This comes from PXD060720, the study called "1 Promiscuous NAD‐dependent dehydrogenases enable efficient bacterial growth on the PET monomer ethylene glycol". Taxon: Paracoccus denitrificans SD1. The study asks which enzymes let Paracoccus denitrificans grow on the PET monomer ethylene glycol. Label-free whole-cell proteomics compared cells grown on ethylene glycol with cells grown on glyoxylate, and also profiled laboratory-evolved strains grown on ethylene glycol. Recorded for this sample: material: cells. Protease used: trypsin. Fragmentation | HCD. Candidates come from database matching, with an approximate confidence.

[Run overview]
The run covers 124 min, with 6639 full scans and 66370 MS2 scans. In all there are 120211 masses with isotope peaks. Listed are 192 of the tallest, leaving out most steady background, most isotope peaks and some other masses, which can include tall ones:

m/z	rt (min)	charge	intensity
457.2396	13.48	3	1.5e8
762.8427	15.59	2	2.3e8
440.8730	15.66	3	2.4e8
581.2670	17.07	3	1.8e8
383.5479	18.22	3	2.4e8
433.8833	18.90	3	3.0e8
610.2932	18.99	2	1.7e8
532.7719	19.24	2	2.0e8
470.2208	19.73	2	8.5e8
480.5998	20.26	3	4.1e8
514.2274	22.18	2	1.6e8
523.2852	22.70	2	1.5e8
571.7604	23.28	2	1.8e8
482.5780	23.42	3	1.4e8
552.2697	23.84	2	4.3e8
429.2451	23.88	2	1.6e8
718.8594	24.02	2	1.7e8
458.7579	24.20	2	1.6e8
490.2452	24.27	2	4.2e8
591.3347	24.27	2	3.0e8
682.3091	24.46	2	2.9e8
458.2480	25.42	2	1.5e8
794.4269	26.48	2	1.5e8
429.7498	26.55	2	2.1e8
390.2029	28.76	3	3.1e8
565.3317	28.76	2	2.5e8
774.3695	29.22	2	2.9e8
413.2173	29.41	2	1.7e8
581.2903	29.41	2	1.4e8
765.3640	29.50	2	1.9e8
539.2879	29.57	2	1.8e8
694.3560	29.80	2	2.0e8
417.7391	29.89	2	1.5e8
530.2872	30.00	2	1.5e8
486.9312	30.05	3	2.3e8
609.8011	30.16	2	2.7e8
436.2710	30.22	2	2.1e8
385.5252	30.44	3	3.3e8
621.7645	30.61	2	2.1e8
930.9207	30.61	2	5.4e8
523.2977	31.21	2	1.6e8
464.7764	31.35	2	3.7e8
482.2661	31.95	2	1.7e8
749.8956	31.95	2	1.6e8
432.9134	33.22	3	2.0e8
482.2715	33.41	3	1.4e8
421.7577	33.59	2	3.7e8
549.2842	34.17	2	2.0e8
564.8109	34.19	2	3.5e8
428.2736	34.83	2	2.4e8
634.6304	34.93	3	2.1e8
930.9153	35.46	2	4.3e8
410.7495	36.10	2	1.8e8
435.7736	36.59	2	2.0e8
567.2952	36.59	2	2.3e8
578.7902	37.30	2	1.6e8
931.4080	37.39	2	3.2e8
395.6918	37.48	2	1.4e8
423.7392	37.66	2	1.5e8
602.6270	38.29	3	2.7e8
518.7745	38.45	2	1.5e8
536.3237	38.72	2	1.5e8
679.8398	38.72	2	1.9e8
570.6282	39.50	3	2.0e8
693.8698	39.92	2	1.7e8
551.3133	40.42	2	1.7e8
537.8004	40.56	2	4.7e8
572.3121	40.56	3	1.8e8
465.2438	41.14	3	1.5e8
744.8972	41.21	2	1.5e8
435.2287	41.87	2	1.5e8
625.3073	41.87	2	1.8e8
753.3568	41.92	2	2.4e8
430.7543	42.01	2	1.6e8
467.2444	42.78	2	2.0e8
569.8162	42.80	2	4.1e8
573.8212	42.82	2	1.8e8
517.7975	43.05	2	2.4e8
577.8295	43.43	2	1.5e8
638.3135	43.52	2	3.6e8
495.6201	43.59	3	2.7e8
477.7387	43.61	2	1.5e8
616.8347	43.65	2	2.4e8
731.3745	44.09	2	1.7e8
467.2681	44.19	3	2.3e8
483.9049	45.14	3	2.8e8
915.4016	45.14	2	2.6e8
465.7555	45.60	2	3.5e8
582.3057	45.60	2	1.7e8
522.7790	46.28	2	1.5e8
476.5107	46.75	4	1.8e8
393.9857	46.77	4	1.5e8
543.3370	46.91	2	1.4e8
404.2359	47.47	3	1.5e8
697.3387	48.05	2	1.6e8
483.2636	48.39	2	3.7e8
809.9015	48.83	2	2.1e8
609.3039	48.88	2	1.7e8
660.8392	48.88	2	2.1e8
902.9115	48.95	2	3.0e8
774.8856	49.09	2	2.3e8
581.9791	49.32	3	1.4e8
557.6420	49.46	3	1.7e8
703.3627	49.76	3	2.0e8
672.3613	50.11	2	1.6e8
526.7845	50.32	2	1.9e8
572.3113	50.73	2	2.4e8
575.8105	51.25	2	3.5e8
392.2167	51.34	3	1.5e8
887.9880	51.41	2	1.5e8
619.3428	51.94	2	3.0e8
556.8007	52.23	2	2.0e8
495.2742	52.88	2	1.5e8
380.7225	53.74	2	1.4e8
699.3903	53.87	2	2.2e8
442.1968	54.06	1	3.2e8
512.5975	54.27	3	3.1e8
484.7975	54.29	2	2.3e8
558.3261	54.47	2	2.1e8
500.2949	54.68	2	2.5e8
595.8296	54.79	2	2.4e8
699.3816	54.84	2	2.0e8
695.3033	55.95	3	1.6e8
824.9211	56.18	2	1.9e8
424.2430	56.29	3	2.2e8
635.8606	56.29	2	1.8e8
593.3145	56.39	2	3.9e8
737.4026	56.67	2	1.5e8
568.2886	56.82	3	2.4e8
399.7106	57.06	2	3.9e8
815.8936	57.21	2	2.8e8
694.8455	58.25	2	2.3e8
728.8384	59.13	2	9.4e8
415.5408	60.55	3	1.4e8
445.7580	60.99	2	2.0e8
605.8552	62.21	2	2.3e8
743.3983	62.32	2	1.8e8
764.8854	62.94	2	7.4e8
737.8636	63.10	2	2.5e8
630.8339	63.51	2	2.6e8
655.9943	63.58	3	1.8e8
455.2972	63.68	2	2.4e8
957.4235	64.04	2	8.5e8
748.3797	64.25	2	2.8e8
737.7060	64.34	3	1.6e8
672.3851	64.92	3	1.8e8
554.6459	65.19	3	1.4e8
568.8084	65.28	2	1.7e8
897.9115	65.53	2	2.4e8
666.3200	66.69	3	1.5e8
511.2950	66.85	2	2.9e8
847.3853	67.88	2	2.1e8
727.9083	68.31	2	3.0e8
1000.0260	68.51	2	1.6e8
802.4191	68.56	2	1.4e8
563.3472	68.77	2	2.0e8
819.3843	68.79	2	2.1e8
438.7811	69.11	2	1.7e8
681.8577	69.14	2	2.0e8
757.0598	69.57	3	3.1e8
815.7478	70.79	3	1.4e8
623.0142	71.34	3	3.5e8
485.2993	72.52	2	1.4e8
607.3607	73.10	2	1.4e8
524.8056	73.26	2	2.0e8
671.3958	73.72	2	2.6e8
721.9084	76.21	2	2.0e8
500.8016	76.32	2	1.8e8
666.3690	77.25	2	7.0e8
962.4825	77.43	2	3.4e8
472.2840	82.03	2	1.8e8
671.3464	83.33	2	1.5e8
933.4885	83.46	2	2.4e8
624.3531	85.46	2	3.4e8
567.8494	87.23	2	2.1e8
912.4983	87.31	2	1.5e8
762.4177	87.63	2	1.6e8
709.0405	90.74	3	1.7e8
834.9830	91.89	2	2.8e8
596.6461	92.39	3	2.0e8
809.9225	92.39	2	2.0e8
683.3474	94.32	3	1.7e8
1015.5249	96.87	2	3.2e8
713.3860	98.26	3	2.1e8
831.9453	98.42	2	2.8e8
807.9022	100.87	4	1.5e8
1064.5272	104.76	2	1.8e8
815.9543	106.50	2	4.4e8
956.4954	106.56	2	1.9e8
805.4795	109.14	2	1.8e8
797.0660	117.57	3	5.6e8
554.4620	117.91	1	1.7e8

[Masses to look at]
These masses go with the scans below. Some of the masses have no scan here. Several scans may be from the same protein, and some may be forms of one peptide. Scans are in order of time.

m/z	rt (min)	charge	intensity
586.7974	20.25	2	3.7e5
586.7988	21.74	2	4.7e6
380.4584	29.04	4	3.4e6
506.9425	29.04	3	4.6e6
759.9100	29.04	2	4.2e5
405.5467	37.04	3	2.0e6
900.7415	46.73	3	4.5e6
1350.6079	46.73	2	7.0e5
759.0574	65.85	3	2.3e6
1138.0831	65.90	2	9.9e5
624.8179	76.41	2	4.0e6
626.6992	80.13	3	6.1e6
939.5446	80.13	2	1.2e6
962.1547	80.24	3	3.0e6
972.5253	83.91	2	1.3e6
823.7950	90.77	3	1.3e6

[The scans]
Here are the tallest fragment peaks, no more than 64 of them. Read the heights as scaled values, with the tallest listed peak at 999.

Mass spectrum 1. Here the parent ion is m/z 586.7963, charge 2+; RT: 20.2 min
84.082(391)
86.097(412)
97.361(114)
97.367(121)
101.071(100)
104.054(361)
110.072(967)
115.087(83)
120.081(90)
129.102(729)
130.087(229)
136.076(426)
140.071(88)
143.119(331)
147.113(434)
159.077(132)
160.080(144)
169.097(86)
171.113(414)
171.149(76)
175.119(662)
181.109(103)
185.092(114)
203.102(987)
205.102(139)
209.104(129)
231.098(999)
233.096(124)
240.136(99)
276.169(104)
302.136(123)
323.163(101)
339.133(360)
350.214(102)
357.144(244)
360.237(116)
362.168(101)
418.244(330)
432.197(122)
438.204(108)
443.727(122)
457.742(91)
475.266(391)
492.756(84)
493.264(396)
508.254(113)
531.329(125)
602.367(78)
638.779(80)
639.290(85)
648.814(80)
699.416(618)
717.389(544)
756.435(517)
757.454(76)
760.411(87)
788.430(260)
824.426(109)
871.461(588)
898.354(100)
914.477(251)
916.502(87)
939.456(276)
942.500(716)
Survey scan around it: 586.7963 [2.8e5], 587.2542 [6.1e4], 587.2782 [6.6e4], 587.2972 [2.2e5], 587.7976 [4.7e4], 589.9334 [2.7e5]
Annotation: 175.119 [y1] | 418.244 [y4] | 531.329 [y5] | 602.367 [y6] | 699.416 [y7] | 350.214 [y7(2+)] | 756.435 [y8] | 871.461 [y9] | 942.500 [y10] | 231.098 [b2] | 302.136 [b3] | 203.102 [a2] | 86.097 [imm L/I]
Peptide matches:
1) TEADGPALATAR 99%
From: Alpha-2-macroglobulin domain protein (Pden_2364, A1B4L0)

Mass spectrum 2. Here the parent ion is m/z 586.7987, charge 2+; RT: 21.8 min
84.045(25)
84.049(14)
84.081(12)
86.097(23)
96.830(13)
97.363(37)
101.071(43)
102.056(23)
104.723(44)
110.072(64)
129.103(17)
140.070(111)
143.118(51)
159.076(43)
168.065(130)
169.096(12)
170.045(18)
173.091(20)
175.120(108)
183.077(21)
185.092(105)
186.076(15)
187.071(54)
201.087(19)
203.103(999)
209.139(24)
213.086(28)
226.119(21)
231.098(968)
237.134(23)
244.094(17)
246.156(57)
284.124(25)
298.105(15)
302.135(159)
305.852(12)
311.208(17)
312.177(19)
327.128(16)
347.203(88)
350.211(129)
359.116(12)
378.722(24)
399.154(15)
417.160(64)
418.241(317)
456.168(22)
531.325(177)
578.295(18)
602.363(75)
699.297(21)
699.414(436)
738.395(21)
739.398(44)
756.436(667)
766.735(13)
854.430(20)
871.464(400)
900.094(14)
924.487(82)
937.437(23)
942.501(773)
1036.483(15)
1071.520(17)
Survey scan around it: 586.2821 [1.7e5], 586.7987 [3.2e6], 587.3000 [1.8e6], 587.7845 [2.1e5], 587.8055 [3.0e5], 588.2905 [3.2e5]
The same precursor as scan 1, but 2 min later. The peaks in common include scan 1's y4, y5, y6, y7, y7(2+), y8, y9 and y10.
Annotation: 175.120 [y1] | 246.156 [y2] | 347.203 [y3] | 418.241 [y4] | 531.325 [y5] | 602.363 [y6] | 699.414 [y7] | 350.211 [y7(2+)] | 756.436 [y8] | 378.722 [y8(2+)] | 871.464 [y9] | 942.501 [y10] | 231.098 [b2] | 302.135 [b3] | 417.160 [b4] | 854.430 [y9-17] | 924.487 [y10-18] | 213.086 [b2-18] | 284.124 [b3-18] | 399.154 [b4-18] | 456.168 [b5-18] | 203.103 [a2] | 159.076 [int. AD-28] | 169.096 [int. PA] | 173.091 [int. AT] | 183.077 [int. EA-18] | 187.071 [int. AD] | 201.087 [int. EA] | 226.119 [int. GPA] | 244.094 [int. ADG] | 84.045 [imm E-18] | 86.097 [imm L/I] | 102.056 [imm E]
Peptide matches:
1) TEADGPALATAR 99%
From: Alpha-2-macroglobulin domain protein (Pden_2364, A1B4L0)

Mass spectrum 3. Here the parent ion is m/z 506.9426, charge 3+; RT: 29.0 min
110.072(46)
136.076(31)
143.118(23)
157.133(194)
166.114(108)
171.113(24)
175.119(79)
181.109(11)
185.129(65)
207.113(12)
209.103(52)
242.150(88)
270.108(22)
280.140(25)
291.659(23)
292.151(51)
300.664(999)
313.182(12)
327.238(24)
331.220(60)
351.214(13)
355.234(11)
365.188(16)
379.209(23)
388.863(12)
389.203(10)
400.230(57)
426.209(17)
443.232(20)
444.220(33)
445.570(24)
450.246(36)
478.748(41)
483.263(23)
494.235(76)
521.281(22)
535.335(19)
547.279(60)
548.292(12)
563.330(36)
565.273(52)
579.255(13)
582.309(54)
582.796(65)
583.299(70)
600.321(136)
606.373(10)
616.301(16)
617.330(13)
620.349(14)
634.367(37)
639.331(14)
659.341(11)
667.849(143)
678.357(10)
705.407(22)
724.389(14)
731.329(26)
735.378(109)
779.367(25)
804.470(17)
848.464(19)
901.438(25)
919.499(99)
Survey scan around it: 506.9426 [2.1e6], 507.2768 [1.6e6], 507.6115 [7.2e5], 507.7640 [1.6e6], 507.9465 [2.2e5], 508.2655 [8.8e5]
Annotation: 175.119 [y1] | 331.220 [y2] | 166.114 [y2(2+)] | 600.321 [y5] | 300.664 [y5(2+)] | 443.232 [y8(2+)] | 478.748 [y9(2+)] | 547.279 [y10(2+)] | 582.796 [y11(2+)] | 667.849 [y13(2+)] | 445.570 [y13(3+)] | 724.389 [y14(2+)] | 483.263 [y14(3+)] | 185.129 [b2] | 242.150 [b3] | 355.234 [b4] | 563.330 [b6] | 634.367 [b7] | 705.407 [b8] | 804.470 [b9] | 919.499 [b10] | 582.309 [y5-18] | 583.299 [y5-17] | 291.659 [y5-18(2+)] | 292.151 [y5-17(2+)] | 659.341 [y13-17(2+)] | 157.133 [a2] | 327.238 [a4] | 535.335 [a6] | 606.373 [a7] | 181.109 [int. AH-28] | 209.103 [int. AH] | 270.108 [int. DPG] | 280.140 [int. AHA] | 379.209 [int. GLAH] | 426.209 [int. PGDR] | 110.072 [imm H]
Peptide matches:
1) ALGLAHAAVDPGDRR 99%
From: Alpha-2-macroglobulin domain protein (Pden_2364, A1B4L0)
Further peaks fit a co-eluting peptide: LGLDTDPGAR (2+), giving 171.113 [b2] | 400.230 [y4] | 616.301 [y6] | 731.329 [y7] | 901.438 [y9]

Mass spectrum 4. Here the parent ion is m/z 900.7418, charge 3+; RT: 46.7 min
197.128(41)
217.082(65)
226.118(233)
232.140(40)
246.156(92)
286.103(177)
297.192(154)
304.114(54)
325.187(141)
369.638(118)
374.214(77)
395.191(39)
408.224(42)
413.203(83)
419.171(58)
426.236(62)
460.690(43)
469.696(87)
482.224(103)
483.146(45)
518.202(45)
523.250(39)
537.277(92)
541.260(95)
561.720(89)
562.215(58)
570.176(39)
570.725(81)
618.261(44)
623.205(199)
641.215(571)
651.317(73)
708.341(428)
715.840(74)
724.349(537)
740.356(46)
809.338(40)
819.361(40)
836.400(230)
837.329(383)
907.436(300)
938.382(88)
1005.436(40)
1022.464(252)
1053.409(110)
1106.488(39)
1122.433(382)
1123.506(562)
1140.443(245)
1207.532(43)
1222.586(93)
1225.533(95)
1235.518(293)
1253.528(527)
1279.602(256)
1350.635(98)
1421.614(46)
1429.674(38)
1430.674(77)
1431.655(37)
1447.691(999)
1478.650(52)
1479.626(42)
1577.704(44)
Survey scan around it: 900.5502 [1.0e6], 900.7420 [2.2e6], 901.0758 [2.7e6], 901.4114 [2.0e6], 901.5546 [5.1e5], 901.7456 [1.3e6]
Annotation: 246.156 [y2] | 374.214 [y3] | 537.277 [y4] | 651.317 [y5] | 708.341 [y6] | 836.400 [y7] | 907.436 [y8] | 1022.464 [y9] | 1123.506 [y10] | 1222.586 [y11] | 1279.602 [y12] | 1350.635 [y13] | 1447.691 [y14] | 724.349 [y14(2+)] | 483.146 [b4] | 570.176 [b5] | 641.215 [b6] | 369.638 [b7(2+)] | 837.329 [b8] | 419.171 [b8(2+)] | 938.382 [b9] | 469.696 [b9(2+)] | 1053.409 [b10] | 1140.443 [b11] | 570.725 [b11(2+)] | 1253.528 [b12] | 1421.614 [b14] | 1478.650 [b15] | 1577.704 [b16] | 1005.436 [y9-17] | 1106.488 [y10-17] | 1429.674 [y14-18] | 1430.674 [y14-17] | 715.840 [y14-17(2+)] | 623.205 [b6-18] | 460.690 [b9-18(2+)] | 518.202 [b10-18(2+)] | 1122.433 [b11-18] | 561.720 [b11-18(2+)] | 1235.518 [b12-18] | 618.261 [b12-18(2+)] | 809.338 [a8] | 1225.533 [a12] | 197.128 [int. PV] | 217.082 [int. TD] | 226.118 [int. PAG] | 286.103 [int. TDS-18] | 304.114 [int. TDS] | 325.187 [int. PAGV] | 413.203 [int. PVTD] | 426.236 [int. PAGVT] | 541.260 [int. PAGVTD]
Peptide matches:
1) HDDDSAPVTDSLPAGVTDAQGNYQAR 99%
From: Alpha-2-macroglobulin domain protein (Pden_2364, A1B4L0)

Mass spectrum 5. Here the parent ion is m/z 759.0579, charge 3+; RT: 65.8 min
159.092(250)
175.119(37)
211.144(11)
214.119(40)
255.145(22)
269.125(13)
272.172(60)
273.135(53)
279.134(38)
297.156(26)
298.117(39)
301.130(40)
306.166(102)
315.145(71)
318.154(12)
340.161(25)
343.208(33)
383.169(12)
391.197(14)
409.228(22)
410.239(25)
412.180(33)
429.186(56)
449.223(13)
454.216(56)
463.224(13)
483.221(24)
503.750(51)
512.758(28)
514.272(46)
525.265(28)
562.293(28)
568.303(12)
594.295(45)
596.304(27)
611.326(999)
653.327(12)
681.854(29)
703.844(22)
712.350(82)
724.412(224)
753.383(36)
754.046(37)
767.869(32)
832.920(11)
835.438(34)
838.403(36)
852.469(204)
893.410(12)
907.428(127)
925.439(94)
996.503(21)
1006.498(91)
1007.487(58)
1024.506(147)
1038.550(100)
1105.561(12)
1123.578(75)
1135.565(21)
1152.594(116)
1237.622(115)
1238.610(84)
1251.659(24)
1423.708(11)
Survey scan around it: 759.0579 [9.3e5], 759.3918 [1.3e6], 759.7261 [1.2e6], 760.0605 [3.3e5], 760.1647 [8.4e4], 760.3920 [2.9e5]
Annotation: 175.119 [y1] | 272.172 [y2] | 343.208 [y3] | 514.272 [y5] | 611.326 [y6] | 306.166 [y6(2+)] | 724.412 [y7] | 852.469 [y8] | 1038.550 [y9] | 1152.594 [y10] | 1251.659 [y11] | 211.144 [b2] | 410.239 [b4] | 525.265 [b5] | 596.304 [b6] | 653.327 [b7] | 838.403 [b10] | 925.439 [b11] | 1024.506 [b12] | 1123.578 [b13] | 1237.622 [b14] | 1423.708 [b15] | 255.145 [y2-17] | 594.295 [y6-17] | 835.438 [y8-17] | 1135.565 [y10-17] | 907.428 [b11-18] | 1006.498 [b12-18] | 1007.487 [b12-17] | 1105.561 [b13-18] | 753.383 [prec-17(3+)] | 214.119 [int. VN] | 269.125 [int. PGN] | 273.135 [int. NW-28] | 297.156 [int. PAQ] | 301.130 [int. NW] | 315.145 [int. WQ] | 340.161 [int. PGNA] | 412.180 [int. PAQD] | 429.186 [int. NWQ] | 483.221 [int. PAQDA] | 159.092 [imm W]
Peptide matches:
1) LPAQDAGAGGSVVNWQIPGNAPR 98%
From: Alpha-2-macroglobulin domain protein (Pden_2364, A1B4L0)

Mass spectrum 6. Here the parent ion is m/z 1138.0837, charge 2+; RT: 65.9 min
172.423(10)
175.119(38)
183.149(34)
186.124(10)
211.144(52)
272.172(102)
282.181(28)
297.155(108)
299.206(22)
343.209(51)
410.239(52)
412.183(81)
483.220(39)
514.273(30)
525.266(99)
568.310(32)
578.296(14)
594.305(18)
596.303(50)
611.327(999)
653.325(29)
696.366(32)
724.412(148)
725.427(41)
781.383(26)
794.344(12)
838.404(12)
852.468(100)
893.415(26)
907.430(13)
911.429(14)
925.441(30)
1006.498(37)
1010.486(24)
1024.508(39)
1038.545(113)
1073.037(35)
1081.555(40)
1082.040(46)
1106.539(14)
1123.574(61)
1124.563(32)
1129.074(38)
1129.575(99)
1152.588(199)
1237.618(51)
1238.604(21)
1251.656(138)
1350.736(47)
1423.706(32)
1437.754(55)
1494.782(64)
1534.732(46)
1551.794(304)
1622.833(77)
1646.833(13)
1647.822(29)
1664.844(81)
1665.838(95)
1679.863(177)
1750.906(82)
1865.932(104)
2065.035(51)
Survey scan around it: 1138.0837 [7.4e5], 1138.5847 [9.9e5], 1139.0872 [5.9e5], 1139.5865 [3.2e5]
Same neutral mass as scan 5, at another charge and at about the same time. Shared peaks include scan 5's y3, y5, y6, y7, y8, y9, y10 and y11.
Annotation: 175.119 [y1] | 272.172 [y2] | 343.209 [y3] | 514.273 [y5] | 611.327 [y6] | 724.412 [y7] | 852.468 [y8] | 1038.545 [y9] | 1152.588 [y10] | 1251.656 [y11] | 1350.736 [y12] | 1437.754 [y13] | 1494.782 [y14] | 1551.794 [y15] | 1622.833 [y16] | 1679.863 [y17] | 1750.906 [y18] | 1865.932 [y19] | 2065.035 [y21] | 211.144 [b2] | 282.181 [b3] | 410.239 [b4] | 525.266 [b5] | 596.303 [b6] | 653.325 [b7] | 781.383 [b9] | 838.404 [b10] | 925.441 [b11] | 1024.508 [b12] | 1123.574 [b13] | 1237.618 [b14] | 1423.706 [b15] | 1664.844 [b17] | 594.305 [y6-17] | 1073.037 [y22-17(2+)] | 578.296 [b6-18] | 907.430 [b11-18] | 1006.498 [b12-18] | 1106.539 [b13-17] | 1534.732 [b16-17] | 1646.833 [b17-18] | 1647.822 [b17-17] | 183.149 [a2] | 568.310 [a6] | 1129.074 [prec-18(2+)] | 1129.575 [prec-17(2+)] | 297.155 [int. PAQ] | 412.183 [int. PAQD] | 483.220 [int. PAQDA] | 1665.838 [b17+i]
Peptide matches:
1) LPAQDAGAGGSVVNWQIPGNAPR 99%
From: Alpha-2-macroglobulin domain protein (Pden_2364, A1B4L0)

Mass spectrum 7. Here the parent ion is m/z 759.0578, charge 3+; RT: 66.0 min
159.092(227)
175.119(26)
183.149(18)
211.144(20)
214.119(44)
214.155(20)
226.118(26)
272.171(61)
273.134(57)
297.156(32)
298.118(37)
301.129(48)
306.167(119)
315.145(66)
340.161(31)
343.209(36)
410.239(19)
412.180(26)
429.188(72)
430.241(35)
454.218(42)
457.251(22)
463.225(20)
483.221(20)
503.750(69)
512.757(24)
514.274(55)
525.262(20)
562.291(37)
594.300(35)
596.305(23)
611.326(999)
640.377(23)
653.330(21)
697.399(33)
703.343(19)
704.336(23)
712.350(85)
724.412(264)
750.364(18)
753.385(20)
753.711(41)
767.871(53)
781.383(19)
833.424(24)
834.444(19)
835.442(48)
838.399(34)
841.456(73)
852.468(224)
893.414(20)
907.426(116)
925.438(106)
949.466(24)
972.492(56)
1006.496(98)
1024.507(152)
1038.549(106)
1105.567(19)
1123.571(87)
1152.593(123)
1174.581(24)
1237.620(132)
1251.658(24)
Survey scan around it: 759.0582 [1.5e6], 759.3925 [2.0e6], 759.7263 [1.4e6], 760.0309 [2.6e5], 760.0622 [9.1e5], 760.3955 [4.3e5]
Same precursor as scan 5 and at about the same time. Recurring here: that scan's y5, y6, y6(2+), y7, y8, y9, y10 and y11.
Annotation: 175.119 [y1] | 272.171 [y2] | 343.209 [y3] | 457.251 [y4] | 514.274 [y5] | 611.326 [y6] | 306.167 [y6(2+)] | 724.412 [y7] | 852.468 [y8] | 1038.549 [y9] | 1152.593 [y10] | 1251.658 [y11] | 211.144 [b2] | 410.239 [b4] | 525.262 [b5] | 596.305 [b6] | 653.330 [b7] | 781.383 [b9] | 838.399 [b10] | 925.438 [b11] | 1024.507 [b12] | 1123.571 [b13] | 1237.620 [b14] | 594.300 [y6-17] | 835.442 [y8-17] | 907.426 [b11-18] | 1006.496 [b12-18] | 1105.567 [b13-18] | 183.149 [a2] | 753.385 [prec-17(3+)] | 214.119 [int. VN] | 273.134 [int. NW-28] | 297.156 [int. PAQ] | 301.129 [int. NW] | 315.145 [int. WQ] | 340.161 [int. PGNA] | 412.180 [int. PAQD] | 429.188 [int. NWQ] | 483.221 [int. PAQDA] | 159.092 [imm W]
Peptide matches:
1) LPAQDAGAGGSVVNWQIPGNAPR 98%
From: Alpha-2-macroglobulin domain protein (Pden_2364, A1B4L0)

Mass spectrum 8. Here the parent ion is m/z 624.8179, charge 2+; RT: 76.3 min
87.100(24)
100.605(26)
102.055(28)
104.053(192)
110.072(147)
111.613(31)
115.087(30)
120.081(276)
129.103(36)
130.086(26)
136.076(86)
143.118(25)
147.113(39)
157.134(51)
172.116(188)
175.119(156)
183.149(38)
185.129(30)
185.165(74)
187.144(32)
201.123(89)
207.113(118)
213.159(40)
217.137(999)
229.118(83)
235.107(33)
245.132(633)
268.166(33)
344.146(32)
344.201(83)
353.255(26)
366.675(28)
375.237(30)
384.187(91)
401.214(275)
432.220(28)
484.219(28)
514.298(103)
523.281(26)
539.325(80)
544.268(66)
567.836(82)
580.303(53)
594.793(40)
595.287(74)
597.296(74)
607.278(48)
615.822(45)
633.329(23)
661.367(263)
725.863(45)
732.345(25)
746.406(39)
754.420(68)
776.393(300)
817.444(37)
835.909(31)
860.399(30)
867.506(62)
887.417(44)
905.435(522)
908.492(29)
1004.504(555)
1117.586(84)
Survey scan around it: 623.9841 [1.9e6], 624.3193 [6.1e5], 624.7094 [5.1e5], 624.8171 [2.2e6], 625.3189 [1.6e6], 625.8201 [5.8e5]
Annotation: 175.119 [y1] | 401.214 [y3] | 514.298 [y4] | 661.367 [y5] | 776.393 [y6] | 905.435 [y7] | 1004.504 [y8] | 1117.586 [y9] | 245.132 [b2] | 344.201 [b3] | 384.187 [y3-17] | 887.417 [y7-18] | 217.137 [a2] | 185.165 [int. LV-28] | 201.123 [int. VE-28] | 213.159 [int. LV] | 229.118 [int. VE] | 344.146 [int. VED] | 102.055 [imm E] | 104.053 [imm M] | 120.081 [imm F]
Peptide matches:
1) MLVEDFLPER 99%
From: Alpha-2-macroglobulin domain protein (Pden_2364, A1B4L0)

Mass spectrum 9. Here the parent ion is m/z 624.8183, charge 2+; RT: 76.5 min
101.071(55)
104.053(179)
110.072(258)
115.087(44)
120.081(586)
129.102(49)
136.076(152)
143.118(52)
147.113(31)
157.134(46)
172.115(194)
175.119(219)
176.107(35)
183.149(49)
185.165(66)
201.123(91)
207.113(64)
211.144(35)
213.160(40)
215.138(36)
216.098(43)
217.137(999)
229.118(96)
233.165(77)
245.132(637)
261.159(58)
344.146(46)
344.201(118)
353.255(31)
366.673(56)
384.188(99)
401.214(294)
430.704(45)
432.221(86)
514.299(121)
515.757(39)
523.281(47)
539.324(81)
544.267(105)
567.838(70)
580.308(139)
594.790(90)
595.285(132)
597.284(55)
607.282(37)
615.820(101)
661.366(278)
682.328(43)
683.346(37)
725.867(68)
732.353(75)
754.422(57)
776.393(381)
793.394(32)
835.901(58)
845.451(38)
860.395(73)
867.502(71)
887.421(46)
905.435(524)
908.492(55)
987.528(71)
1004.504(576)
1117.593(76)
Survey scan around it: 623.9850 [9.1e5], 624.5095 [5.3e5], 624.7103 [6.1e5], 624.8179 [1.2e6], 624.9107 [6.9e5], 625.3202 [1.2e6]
Same precursor as scan 8 and at about the same time. Shared peaks include scan 8's y1, y3, y4, y5, y6, y7, y8 and y9.
Annotation: 175.119 [y1] | 401.214 [y3] | 514.299 [y4] | 661.366 [y5] | 776.393 [y6] | 905.435 [y7] | 1004.504 [y8] | 1117.593 [y9] | 245.132 [b2] | 344.201 [b3] | 384.188 [y3-17] | 887.421 [y7-18] | 217.137 [a2] | 183.149 [int. LP-28] | 185.165 [int. LV-28] | 201.123 [int. VE-28] | 211.144 [int. LP] | 213.160 [int. LV] | 229.118 [int. VE] | 233.165 [int. FL-28] | 261.159 [int. FL] | 344.146 [int. VED] | 104.053 [imm M] | 120.081 [imm F]
Peptide matches:
1) MLVEDFLPER 99%
From: Alpha-2-macroglobulin domain protein (Pden_2364, A1B4L0)

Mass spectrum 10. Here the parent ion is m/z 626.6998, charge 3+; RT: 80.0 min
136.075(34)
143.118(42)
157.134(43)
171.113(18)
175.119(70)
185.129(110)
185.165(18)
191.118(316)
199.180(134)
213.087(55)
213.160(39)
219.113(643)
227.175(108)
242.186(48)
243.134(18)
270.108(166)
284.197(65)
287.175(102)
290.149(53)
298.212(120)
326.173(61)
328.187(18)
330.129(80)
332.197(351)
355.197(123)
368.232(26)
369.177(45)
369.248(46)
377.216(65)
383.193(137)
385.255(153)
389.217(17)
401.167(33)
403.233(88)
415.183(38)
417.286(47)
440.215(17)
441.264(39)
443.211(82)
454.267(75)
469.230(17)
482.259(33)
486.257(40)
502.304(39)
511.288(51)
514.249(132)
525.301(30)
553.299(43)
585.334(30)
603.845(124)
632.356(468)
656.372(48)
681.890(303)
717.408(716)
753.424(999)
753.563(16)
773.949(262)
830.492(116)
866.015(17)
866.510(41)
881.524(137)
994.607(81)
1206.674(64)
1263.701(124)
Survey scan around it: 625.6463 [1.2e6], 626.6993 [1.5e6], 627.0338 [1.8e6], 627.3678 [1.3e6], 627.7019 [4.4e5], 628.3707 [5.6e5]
Annotation: 175.119 [y1] | 385.255 [y3] | 585.334 [y5] | 656.372 [y6] | 753.424 [y7] | 377.216 [y7(2+)] | 881.524 [y8] | 441.264 [y8(2+)] | 994.607 [y9] | 1206.674 [y11] | 603.845 [y11(2+)] | 1263.701 [y12] | 632.356 [y12(2+)] | 681.890 [y13(2+)] | 717.408 [y14(2+)] | 773.949 [y15(2+)] | 830.492 [y16(2+)] | 866.015 [y17(2+)] | 219.113 [b2] | 332.197 [b3] | 368.232 [y3-17] | 191.118 [a2] | 143.118 [int. AV-28] | 157.134 [int. AL-28] | 171.113 [int. AV] | 185.129 [int. AL] | 199.180 [int. LI-28] | 213.087 [int. PD] | 227.175 [int. LI] | 242.186 [int. LK] | 270.108 [int. GPD] | 284.197 [int. IAV] | 298.212 [int. ALI] | 326.173 [int. PDL] | 369.177 [int. VGPD] | 369.248 [int. ALIA] | 383.193 [int. GPDL] | 454.267 [int. PDLK]
Peptide matches:
1) FALIAVGPDLKPAAEPLR 99%
From: Alpha-2-macroglobulin domain protein (Pden_2364, A1B4L0)

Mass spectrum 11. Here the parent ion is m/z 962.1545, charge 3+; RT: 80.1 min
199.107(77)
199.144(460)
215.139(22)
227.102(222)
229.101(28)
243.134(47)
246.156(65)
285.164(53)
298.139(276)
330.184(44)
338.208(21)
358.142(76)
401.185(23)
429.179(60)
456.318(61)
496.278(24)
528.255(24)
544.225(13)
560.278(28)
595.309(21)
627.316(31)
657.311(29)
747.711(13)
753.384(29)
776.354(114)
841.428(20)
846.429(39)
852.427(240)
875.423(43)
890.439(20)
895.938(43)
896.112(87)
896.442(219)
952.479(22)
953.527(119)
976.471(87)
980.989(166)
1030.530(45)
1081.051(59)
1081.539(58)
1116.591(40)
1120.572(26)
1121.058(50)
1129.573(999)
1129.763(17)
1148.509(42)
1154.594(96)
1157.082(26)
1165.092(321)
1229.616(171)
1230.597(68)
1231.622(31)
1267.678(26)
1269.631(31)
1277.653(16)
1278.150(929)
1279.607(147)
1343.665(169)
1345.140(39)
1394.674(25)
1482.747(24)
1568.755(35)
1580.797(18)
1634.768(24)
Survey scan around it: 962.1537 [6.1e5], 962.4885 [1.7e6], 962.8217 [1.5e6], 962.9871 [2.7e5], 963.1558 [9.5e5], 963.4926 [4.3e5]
Annotation: 246.156 [y2] | 560.278 [y5] | 776.354 [y7] | 875.423 [y8] | 976.471 [y9] | 1148.509 [y11] | 1634.768 [y15] | 895.938 [y16(2+)] | 952.479 [y17(2+)] | 980.989 [y18(2+)] | 1030.530 [y19(2+)] | 1081.051 [y20(2+)] | 1129.573 [y21(2+)] | 1165.092 [y22(2+)] | 1229.616 [y23(2+)] | 1278.150 [y24(2+)] | 852.427 [y24(3+)] | 1343.665 [y25(2+)] | 896.112 [y25(3+)] | 199.144 [b2] | 330.184 [b3] | 627.316 [b6] | 1120.572 [y21-18(2+)] | 1121.058 [y21-17(2+)] | 1269.631 [y24-17(2+)] | 199.107 [int. PT] | 227.102 [int. PE] | 229.101 [int. MP] | 298.139 [int. PEA] | 358.142 [int. MPE] | 429.179 [int. MPEA] | 595.309 [int. PEAPTV] | 896.442 [y25(3+)+i]
Peptide matches:
1) VVMPEAPTVGIRPLFEGDTVSENAEAR 99%
From: Alpha-2-macroglobulin domain protein (Pden_2364, A1B4L0)

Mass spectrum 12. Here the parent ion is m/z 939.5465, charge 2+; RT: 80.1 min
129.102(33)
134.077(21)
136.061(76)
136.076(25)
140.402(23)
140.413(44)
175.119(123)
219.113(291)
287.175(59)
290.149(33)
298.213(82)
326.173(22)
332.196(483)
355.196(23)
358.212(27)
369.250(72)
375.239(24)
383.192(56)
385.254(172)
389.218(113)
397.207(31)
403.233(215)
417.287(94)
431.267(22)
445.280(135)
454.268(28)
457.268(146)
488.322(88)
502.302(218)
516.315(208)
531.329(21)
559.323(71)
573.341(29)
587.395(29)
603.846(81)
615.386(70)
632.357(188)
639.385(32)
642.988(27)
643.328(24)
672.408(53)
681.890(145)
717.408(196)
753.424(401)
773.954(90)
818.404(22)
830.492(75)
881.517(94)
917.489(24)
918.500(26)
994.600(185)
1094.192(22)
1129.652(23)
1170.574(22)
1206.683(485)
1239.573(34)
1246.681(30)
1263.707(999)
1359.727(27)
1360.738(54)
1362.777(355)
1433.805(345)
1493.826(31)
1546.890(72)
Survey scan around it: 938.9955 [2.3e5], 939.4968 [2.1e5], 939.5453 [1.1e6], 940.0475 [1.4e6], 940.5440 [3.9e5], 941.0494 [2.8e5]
Same neutral mass as scan 10, in a different charge state and at about the same time. Shared peaks include that scan's y11, y11(2+), y12, y12(2+), y13(2+), y14(2+), y15(2+) and y16(2+).
Annotation: 175.119 [y1] | 385.254 [y3] | 753.424 [y7] | 881.517 [y8] | 994.600 [y9] | 1206.683 [y11] | 603.846 [y11(2+)] | 1263.707 [y12] | 632.357 [y12(2+)] | 1362.777 [y13] | 681.890 [y13(2+)] | 1433.805 [y14] | 717.408 [y14(2+)] | 1546.890 [y15] | 773.954 [y15(2+)] | 830.492 [y16(2+)] | 219.113 [b2] | 332.196 [b3] | 445.280 [b4] | 516.315 [b5] | 615.386 [b6] | 672.408 [b7] | 1493.826 [b15] | 1246.681 [y12-17] | 417.287 [a4] | 488.322 [a5] | 587.395 [a6] | 298.213 [int. ALI] | 326.173 [int. PDL] | 369.250 [int. ALIA] | 383.192 [int. GPDL] | 454.268 [int. PDLK]
Peptide matches:
1) FALIAVGPDLKPAAEPLR 99%
From: Alpha-2-macroglobulin domain protein (Pden_2364, A1B4L0)

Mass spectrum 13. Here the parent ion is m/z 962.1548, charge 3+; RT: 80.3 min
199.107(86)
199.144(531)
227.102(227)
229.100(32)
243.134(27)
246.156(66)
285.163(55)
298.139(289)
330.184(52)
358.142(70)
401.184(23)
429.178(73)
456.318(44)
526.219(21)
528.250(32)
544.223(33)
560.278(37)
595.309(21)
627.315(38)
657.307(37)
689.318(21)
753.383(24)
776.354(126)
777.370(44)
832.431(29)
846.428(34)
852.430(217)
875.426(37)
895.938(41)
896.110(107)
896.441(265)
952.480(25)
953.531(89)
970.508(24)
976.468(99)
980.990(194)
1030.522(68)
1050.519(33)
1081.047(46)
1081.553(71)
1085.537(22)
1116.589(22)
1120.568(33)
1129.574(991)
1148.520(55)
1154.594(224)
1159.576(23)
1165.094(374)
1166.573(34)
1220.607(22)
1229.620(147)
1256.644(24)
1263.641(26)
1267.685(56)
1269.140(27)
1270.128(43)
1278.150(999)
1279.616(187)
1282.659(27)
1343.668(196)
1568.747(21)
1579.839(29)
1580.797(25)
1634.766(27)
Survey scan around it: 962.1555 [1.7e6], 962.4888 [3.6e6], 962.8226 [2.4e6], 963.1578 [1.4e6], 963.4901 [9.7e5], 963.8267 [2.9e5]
Same precursor as scan 11 and at about the same time. The peaks in common include scan 11's y20(2+), y21(2+), y22(2+), y23(2+), y24(2+), y24(3+), y25(2+) and y25(3+).
Annotation: 246.156 [y2] | 560.278 [y5] | 689.318 [y6] | 776.354 [y7] | 875.426 [y8] | 976.468 [y9] | 1148.520 [y11] | 1634.766 [y15] | 895.938 [y16(2+)] | 952.480 [y17(2+)] | 980.990 [y18(2+)] | 1030.522 [y19(2+)] | 1081.047 [y20(2+)] | 1129.574 [y21(2+)] | 1165.094 [y22(2+)] | 1229.620 [y23(2+)] | 1278.150 [y24(2+)] | 852.430 [y24(3+)] | 1343.668 [y25(2+)] | 896.110 [y25(3+)] | 199.144 [b2] | 330.184 [b3] | 627.315 [b6] | 1120.568 [y21-18(2+)] | 1220.607 [y23-18(2+)] | 1269.140 [y24-18(2+)] | 199.107 [int. PT] | 227.102 [int. PE] | 229.100 [int. MP] | 298.139 [int. PEA] | 358.142 [int. MPE] | 429.178 [int. MPEA] | 595.309 [int. PEAPTV] | 896.441 [y25(3+)+i] | 1081.553 [y20(2+)+i]
Peptide matches:
1) VVMPEAPTVGIRPLFEGDTVSENAEAR 99%
From: Alpha-2-macroglobulin domain protein (Pden_2364, A1B4L0)

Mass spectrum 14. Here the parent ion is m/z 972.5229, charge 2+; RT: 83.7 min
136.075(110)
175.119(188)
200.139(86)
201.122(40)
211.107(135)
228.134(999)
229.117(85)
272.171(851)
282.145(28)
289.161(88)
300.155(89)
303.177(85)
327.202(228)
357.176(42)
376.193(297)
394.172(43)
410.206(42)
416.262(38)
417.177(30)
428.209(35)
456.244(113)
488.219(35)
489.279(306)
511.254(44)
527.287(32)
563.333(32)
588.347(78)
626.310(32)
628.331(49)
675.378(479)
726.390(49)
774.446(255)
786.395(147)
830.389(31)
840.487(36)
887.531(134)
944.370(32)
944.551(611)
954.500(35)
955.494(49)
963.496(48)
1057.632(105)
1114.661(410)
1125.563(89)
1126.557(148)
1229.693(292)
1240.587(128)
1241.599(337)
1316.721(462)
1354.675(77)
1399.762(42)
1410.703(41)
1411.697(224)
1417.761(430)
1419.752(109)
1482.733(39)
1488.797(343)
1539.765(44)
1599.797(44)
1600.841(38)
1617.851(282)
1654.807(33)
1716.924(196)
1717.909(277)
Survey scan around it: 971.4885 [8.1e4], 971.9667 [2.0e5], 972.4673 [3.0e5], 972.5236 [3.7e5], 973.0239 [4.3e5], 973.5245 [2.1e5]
Annotation: 175.119 [y1] | 289.161 [y2] | 376.193 [y3] | 489.279 [y4] | 588.347 [y5] | 675.378 [y6] | 774.446 [y7] | 887.531 [y8] | 944.551 [y9] | 1057.632 [y10] | 1114.661 [y11] | 1229.693 [y12] | 1316.721 [y13] | 1417.761 [y14] | 1488.797 [y15] | 1617.851 [y16] | 1716.924 [y17] | 228.134 [b2] | 327.202 [b3] | 456.244 [b4] | 527.287 [b5] | 628.331 [b6] | 830.389 [b8] | 1399.762 [y14-18] | 1600.841 [y16-17] | 211.107 [b2-17] | 200.139 [a2] | 201.122 [int. LS] | 229.117 [int. VE] | 282.145 [int. VEA-18] | 300.155 [int. VEA] | 357.176 [int. QVE]
Peptide matches:
1) VQVEATSDGLGLVSVLSNR 99%
From: Alpha-2-macroglobulin domain protein (Pden_2364, A1B4L0)

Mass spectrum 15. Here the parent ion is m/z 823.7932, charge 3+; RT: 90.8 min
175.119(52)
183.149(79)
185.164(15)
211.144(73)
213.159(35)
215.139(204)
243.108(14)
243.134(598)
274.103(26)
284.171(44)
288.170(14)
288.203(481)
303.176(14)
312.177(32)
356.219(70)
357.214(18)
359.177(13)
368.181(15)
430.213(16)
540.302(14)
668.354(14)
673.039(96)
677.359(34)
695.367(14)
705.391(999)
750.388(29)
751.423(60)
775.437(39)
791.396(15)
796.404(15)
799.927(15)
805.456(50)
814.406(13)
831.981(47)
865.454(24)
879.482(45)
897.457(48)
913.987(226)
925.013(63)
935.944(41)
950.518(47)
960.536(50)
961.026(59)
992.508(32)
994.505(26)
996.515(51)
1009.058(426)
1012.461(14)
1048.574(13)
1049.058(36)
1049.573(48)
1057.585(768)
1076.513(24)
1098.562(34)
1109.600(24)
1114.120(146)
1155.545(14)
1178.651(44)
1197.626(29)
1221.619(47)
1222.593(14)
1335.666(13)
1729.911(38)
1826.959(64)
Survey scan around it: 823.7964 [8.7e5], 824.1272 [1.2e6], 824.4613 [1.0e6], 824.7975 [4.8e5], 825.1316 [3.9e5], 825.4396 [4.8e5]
Annotation: 175.119 [y1] | 288.203 [y2] | 775.437 [y14(2+)] | 831.981 [y15(2+)] | 925.013 [y17(2+)] | 960.536 [y18(2+)] | 1009.058 [y19(2+)] | 1057.585 [y20(2+)] | 1114.120 [y21(2+)] | 1178.651 [y22(2+)] | 243.134 [b2] | 356.219 [b3] | 1048.574 [y20-18(2+)] | 705.391 [b14-17(2+)] | 215.139 [a2] | 183.149 [int. LP-28] | 185.164 [int. VL-28] | 211.144 [int. LP] | 213.159 [int. VL]
Peptide matches:
1) IELPPAGELGPRPVEAEVVLDIR 90%
From: Alpha-2-macroglobulin domain protein (Pden_2364, A1B4L0)

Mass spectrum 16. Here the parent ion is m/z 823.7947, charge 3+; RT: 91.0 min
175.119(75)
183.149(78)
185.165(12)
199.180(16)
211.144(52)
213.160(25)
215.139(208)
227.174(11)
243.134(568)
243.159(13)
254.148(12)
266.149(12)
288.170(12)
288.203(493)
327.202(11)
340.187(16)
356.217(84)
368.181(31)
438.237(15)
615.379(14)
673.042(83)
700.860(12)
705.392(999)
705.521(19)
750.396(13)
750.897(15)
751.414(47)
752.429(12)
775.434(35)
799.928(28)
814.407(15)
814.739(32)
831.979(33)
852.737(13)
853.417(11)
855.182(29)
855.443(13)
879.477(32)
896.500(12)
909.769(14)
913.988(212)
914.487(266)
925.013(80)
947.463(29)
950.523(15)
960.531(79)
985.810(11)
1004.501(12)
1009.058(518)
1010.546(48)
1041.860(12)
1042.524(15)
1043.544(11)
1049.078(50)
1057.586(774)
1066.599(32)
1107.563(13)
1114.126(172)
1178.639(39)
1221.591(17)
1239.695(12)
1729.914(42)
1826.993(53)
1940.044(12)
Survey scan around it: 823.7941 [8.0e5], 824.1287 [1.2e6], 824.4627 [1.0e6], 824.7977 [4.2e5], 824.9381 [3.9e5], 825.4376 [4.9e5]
The same precursor as scan 15 and at about the same time. Shared peaks include that scan's y14(2+), y15(2+), y17(2+), y18(2+), y19(2+), y20(2+), y21(2+) and y22(2+).
Annotation: 175.119 [y1] | 288.203 [y2] | 615.379 [y5] | 1239.695 [y11] | 775.434 [y14(2+)] | 831.979 [y15(2+)] | 896.500 [y16(2+)] | 925.013 [y17(2+)] | 960.531 [y18(2+)] | 1009.058 [y19(2+)] | 1057.586 [y20(2+)] | 1114.126 [y21(2+)] | 1178.639 [y22(2+)] | 243.134 [b2] | 356.217 [b3] | 1049.078 [y20-17(2+)] | 705.392 [b14-17(2+)] | 215.139 [a2] | 183.149 [int. LP-28] | 185.165 [int. VL-28] | 211.144 [int. LP] | 213.160 [int. VL] | 266.149 [int. PPA] | 340.187 [int. ELP]
Peptide matches:
1) IELPPAGELGPRPVEAEVVLDIR 99%
From: Alpha-2-macroglobulin domain protein (Pden_2364, A1B4L0)

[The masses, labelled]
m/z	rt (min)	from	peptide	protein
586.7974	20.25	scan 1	TEADGPALATAR	Alpha-2-macroglobulin domain protein (A1B4L0)
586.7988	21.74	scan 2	TEADGPALATAR	Alpha-2-macroglobulin domain protein (A1B4L0)
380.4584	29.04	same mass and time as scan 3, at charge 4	ALGLAHAAVDPGDRR	Alpha-2-macroglobulin domain protein (A1B4L0)
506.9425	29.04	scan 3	ALGLAHAAVDPGDRR	Alpha-2-macroglobulin domain protein (A1B4L0)
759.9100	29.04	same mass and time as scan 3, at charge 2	ALGLAHAAVDPGDRR	Alpha-2-macroglobulin domain protein (A1B4L0)
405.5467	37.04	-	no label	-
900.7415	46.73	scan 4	HDDDSAPVTDSLPAGVTDAQGNYQAR	Alpha-2-macroglobulin domain protein (A1B4L0)
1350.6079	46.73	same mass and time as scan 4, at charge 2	HDDDSAPVTDSLPAGVTDAQGNYQAR	Alpha-2-macroglobulin domain protein (A1B4L0)
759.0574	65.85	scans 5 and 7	LPAQDAGAGGSVVNWQIPGNAPR	Alpha-2-macroglobulin domain protein (A1B4L0)
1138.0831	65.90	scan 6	LPAQDAGAGGSVVNWQIPGNAPR	Alpha-2-macroglobulin domain protein (A1B4L0)
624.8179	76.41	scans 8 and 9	MLVEDFLPER	Alpha-2-macroglobulin domain protein (A1B4L0)
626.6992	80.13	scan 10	FALIAVGPDLKPAAEPLR	Alpha-2-macroglobulin domain protein (A1B4L0)
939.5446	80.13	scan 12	FALIAVGPDLKPAAEPLR	Alpha-2-macroglobulin domain protein (A1B4L0)
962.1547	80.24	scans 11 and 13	VVMPEAPTVGIRPLFEGDTVSENAEAR	Alpha-2-macroglobulin domain protein (A1B4L0)
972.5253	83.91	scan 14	VQVEATSDGLGLVSVLSNR	Alpha-2-macroglobulin domain protein (A1B4L0)
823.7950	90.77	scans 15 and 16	IELPPAGELGPRPVEAEVVLDIR	Alpha-2-macroglobulin domain protein (A1B4L0)

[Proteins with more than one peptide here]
- Scans 1, 2, 3, 4, 5, 6, 7, 8, 9, 10, 11, 12, 13, 14, 15 and 16: 9 peptides of Alpha-2-macroglobulin domain protein (Pden_2364, A1B4L0). These scans cover residues 660-682, 691-712, 772-820, 834-878, 984-1002 and 1053-1067 of its 1833 residues.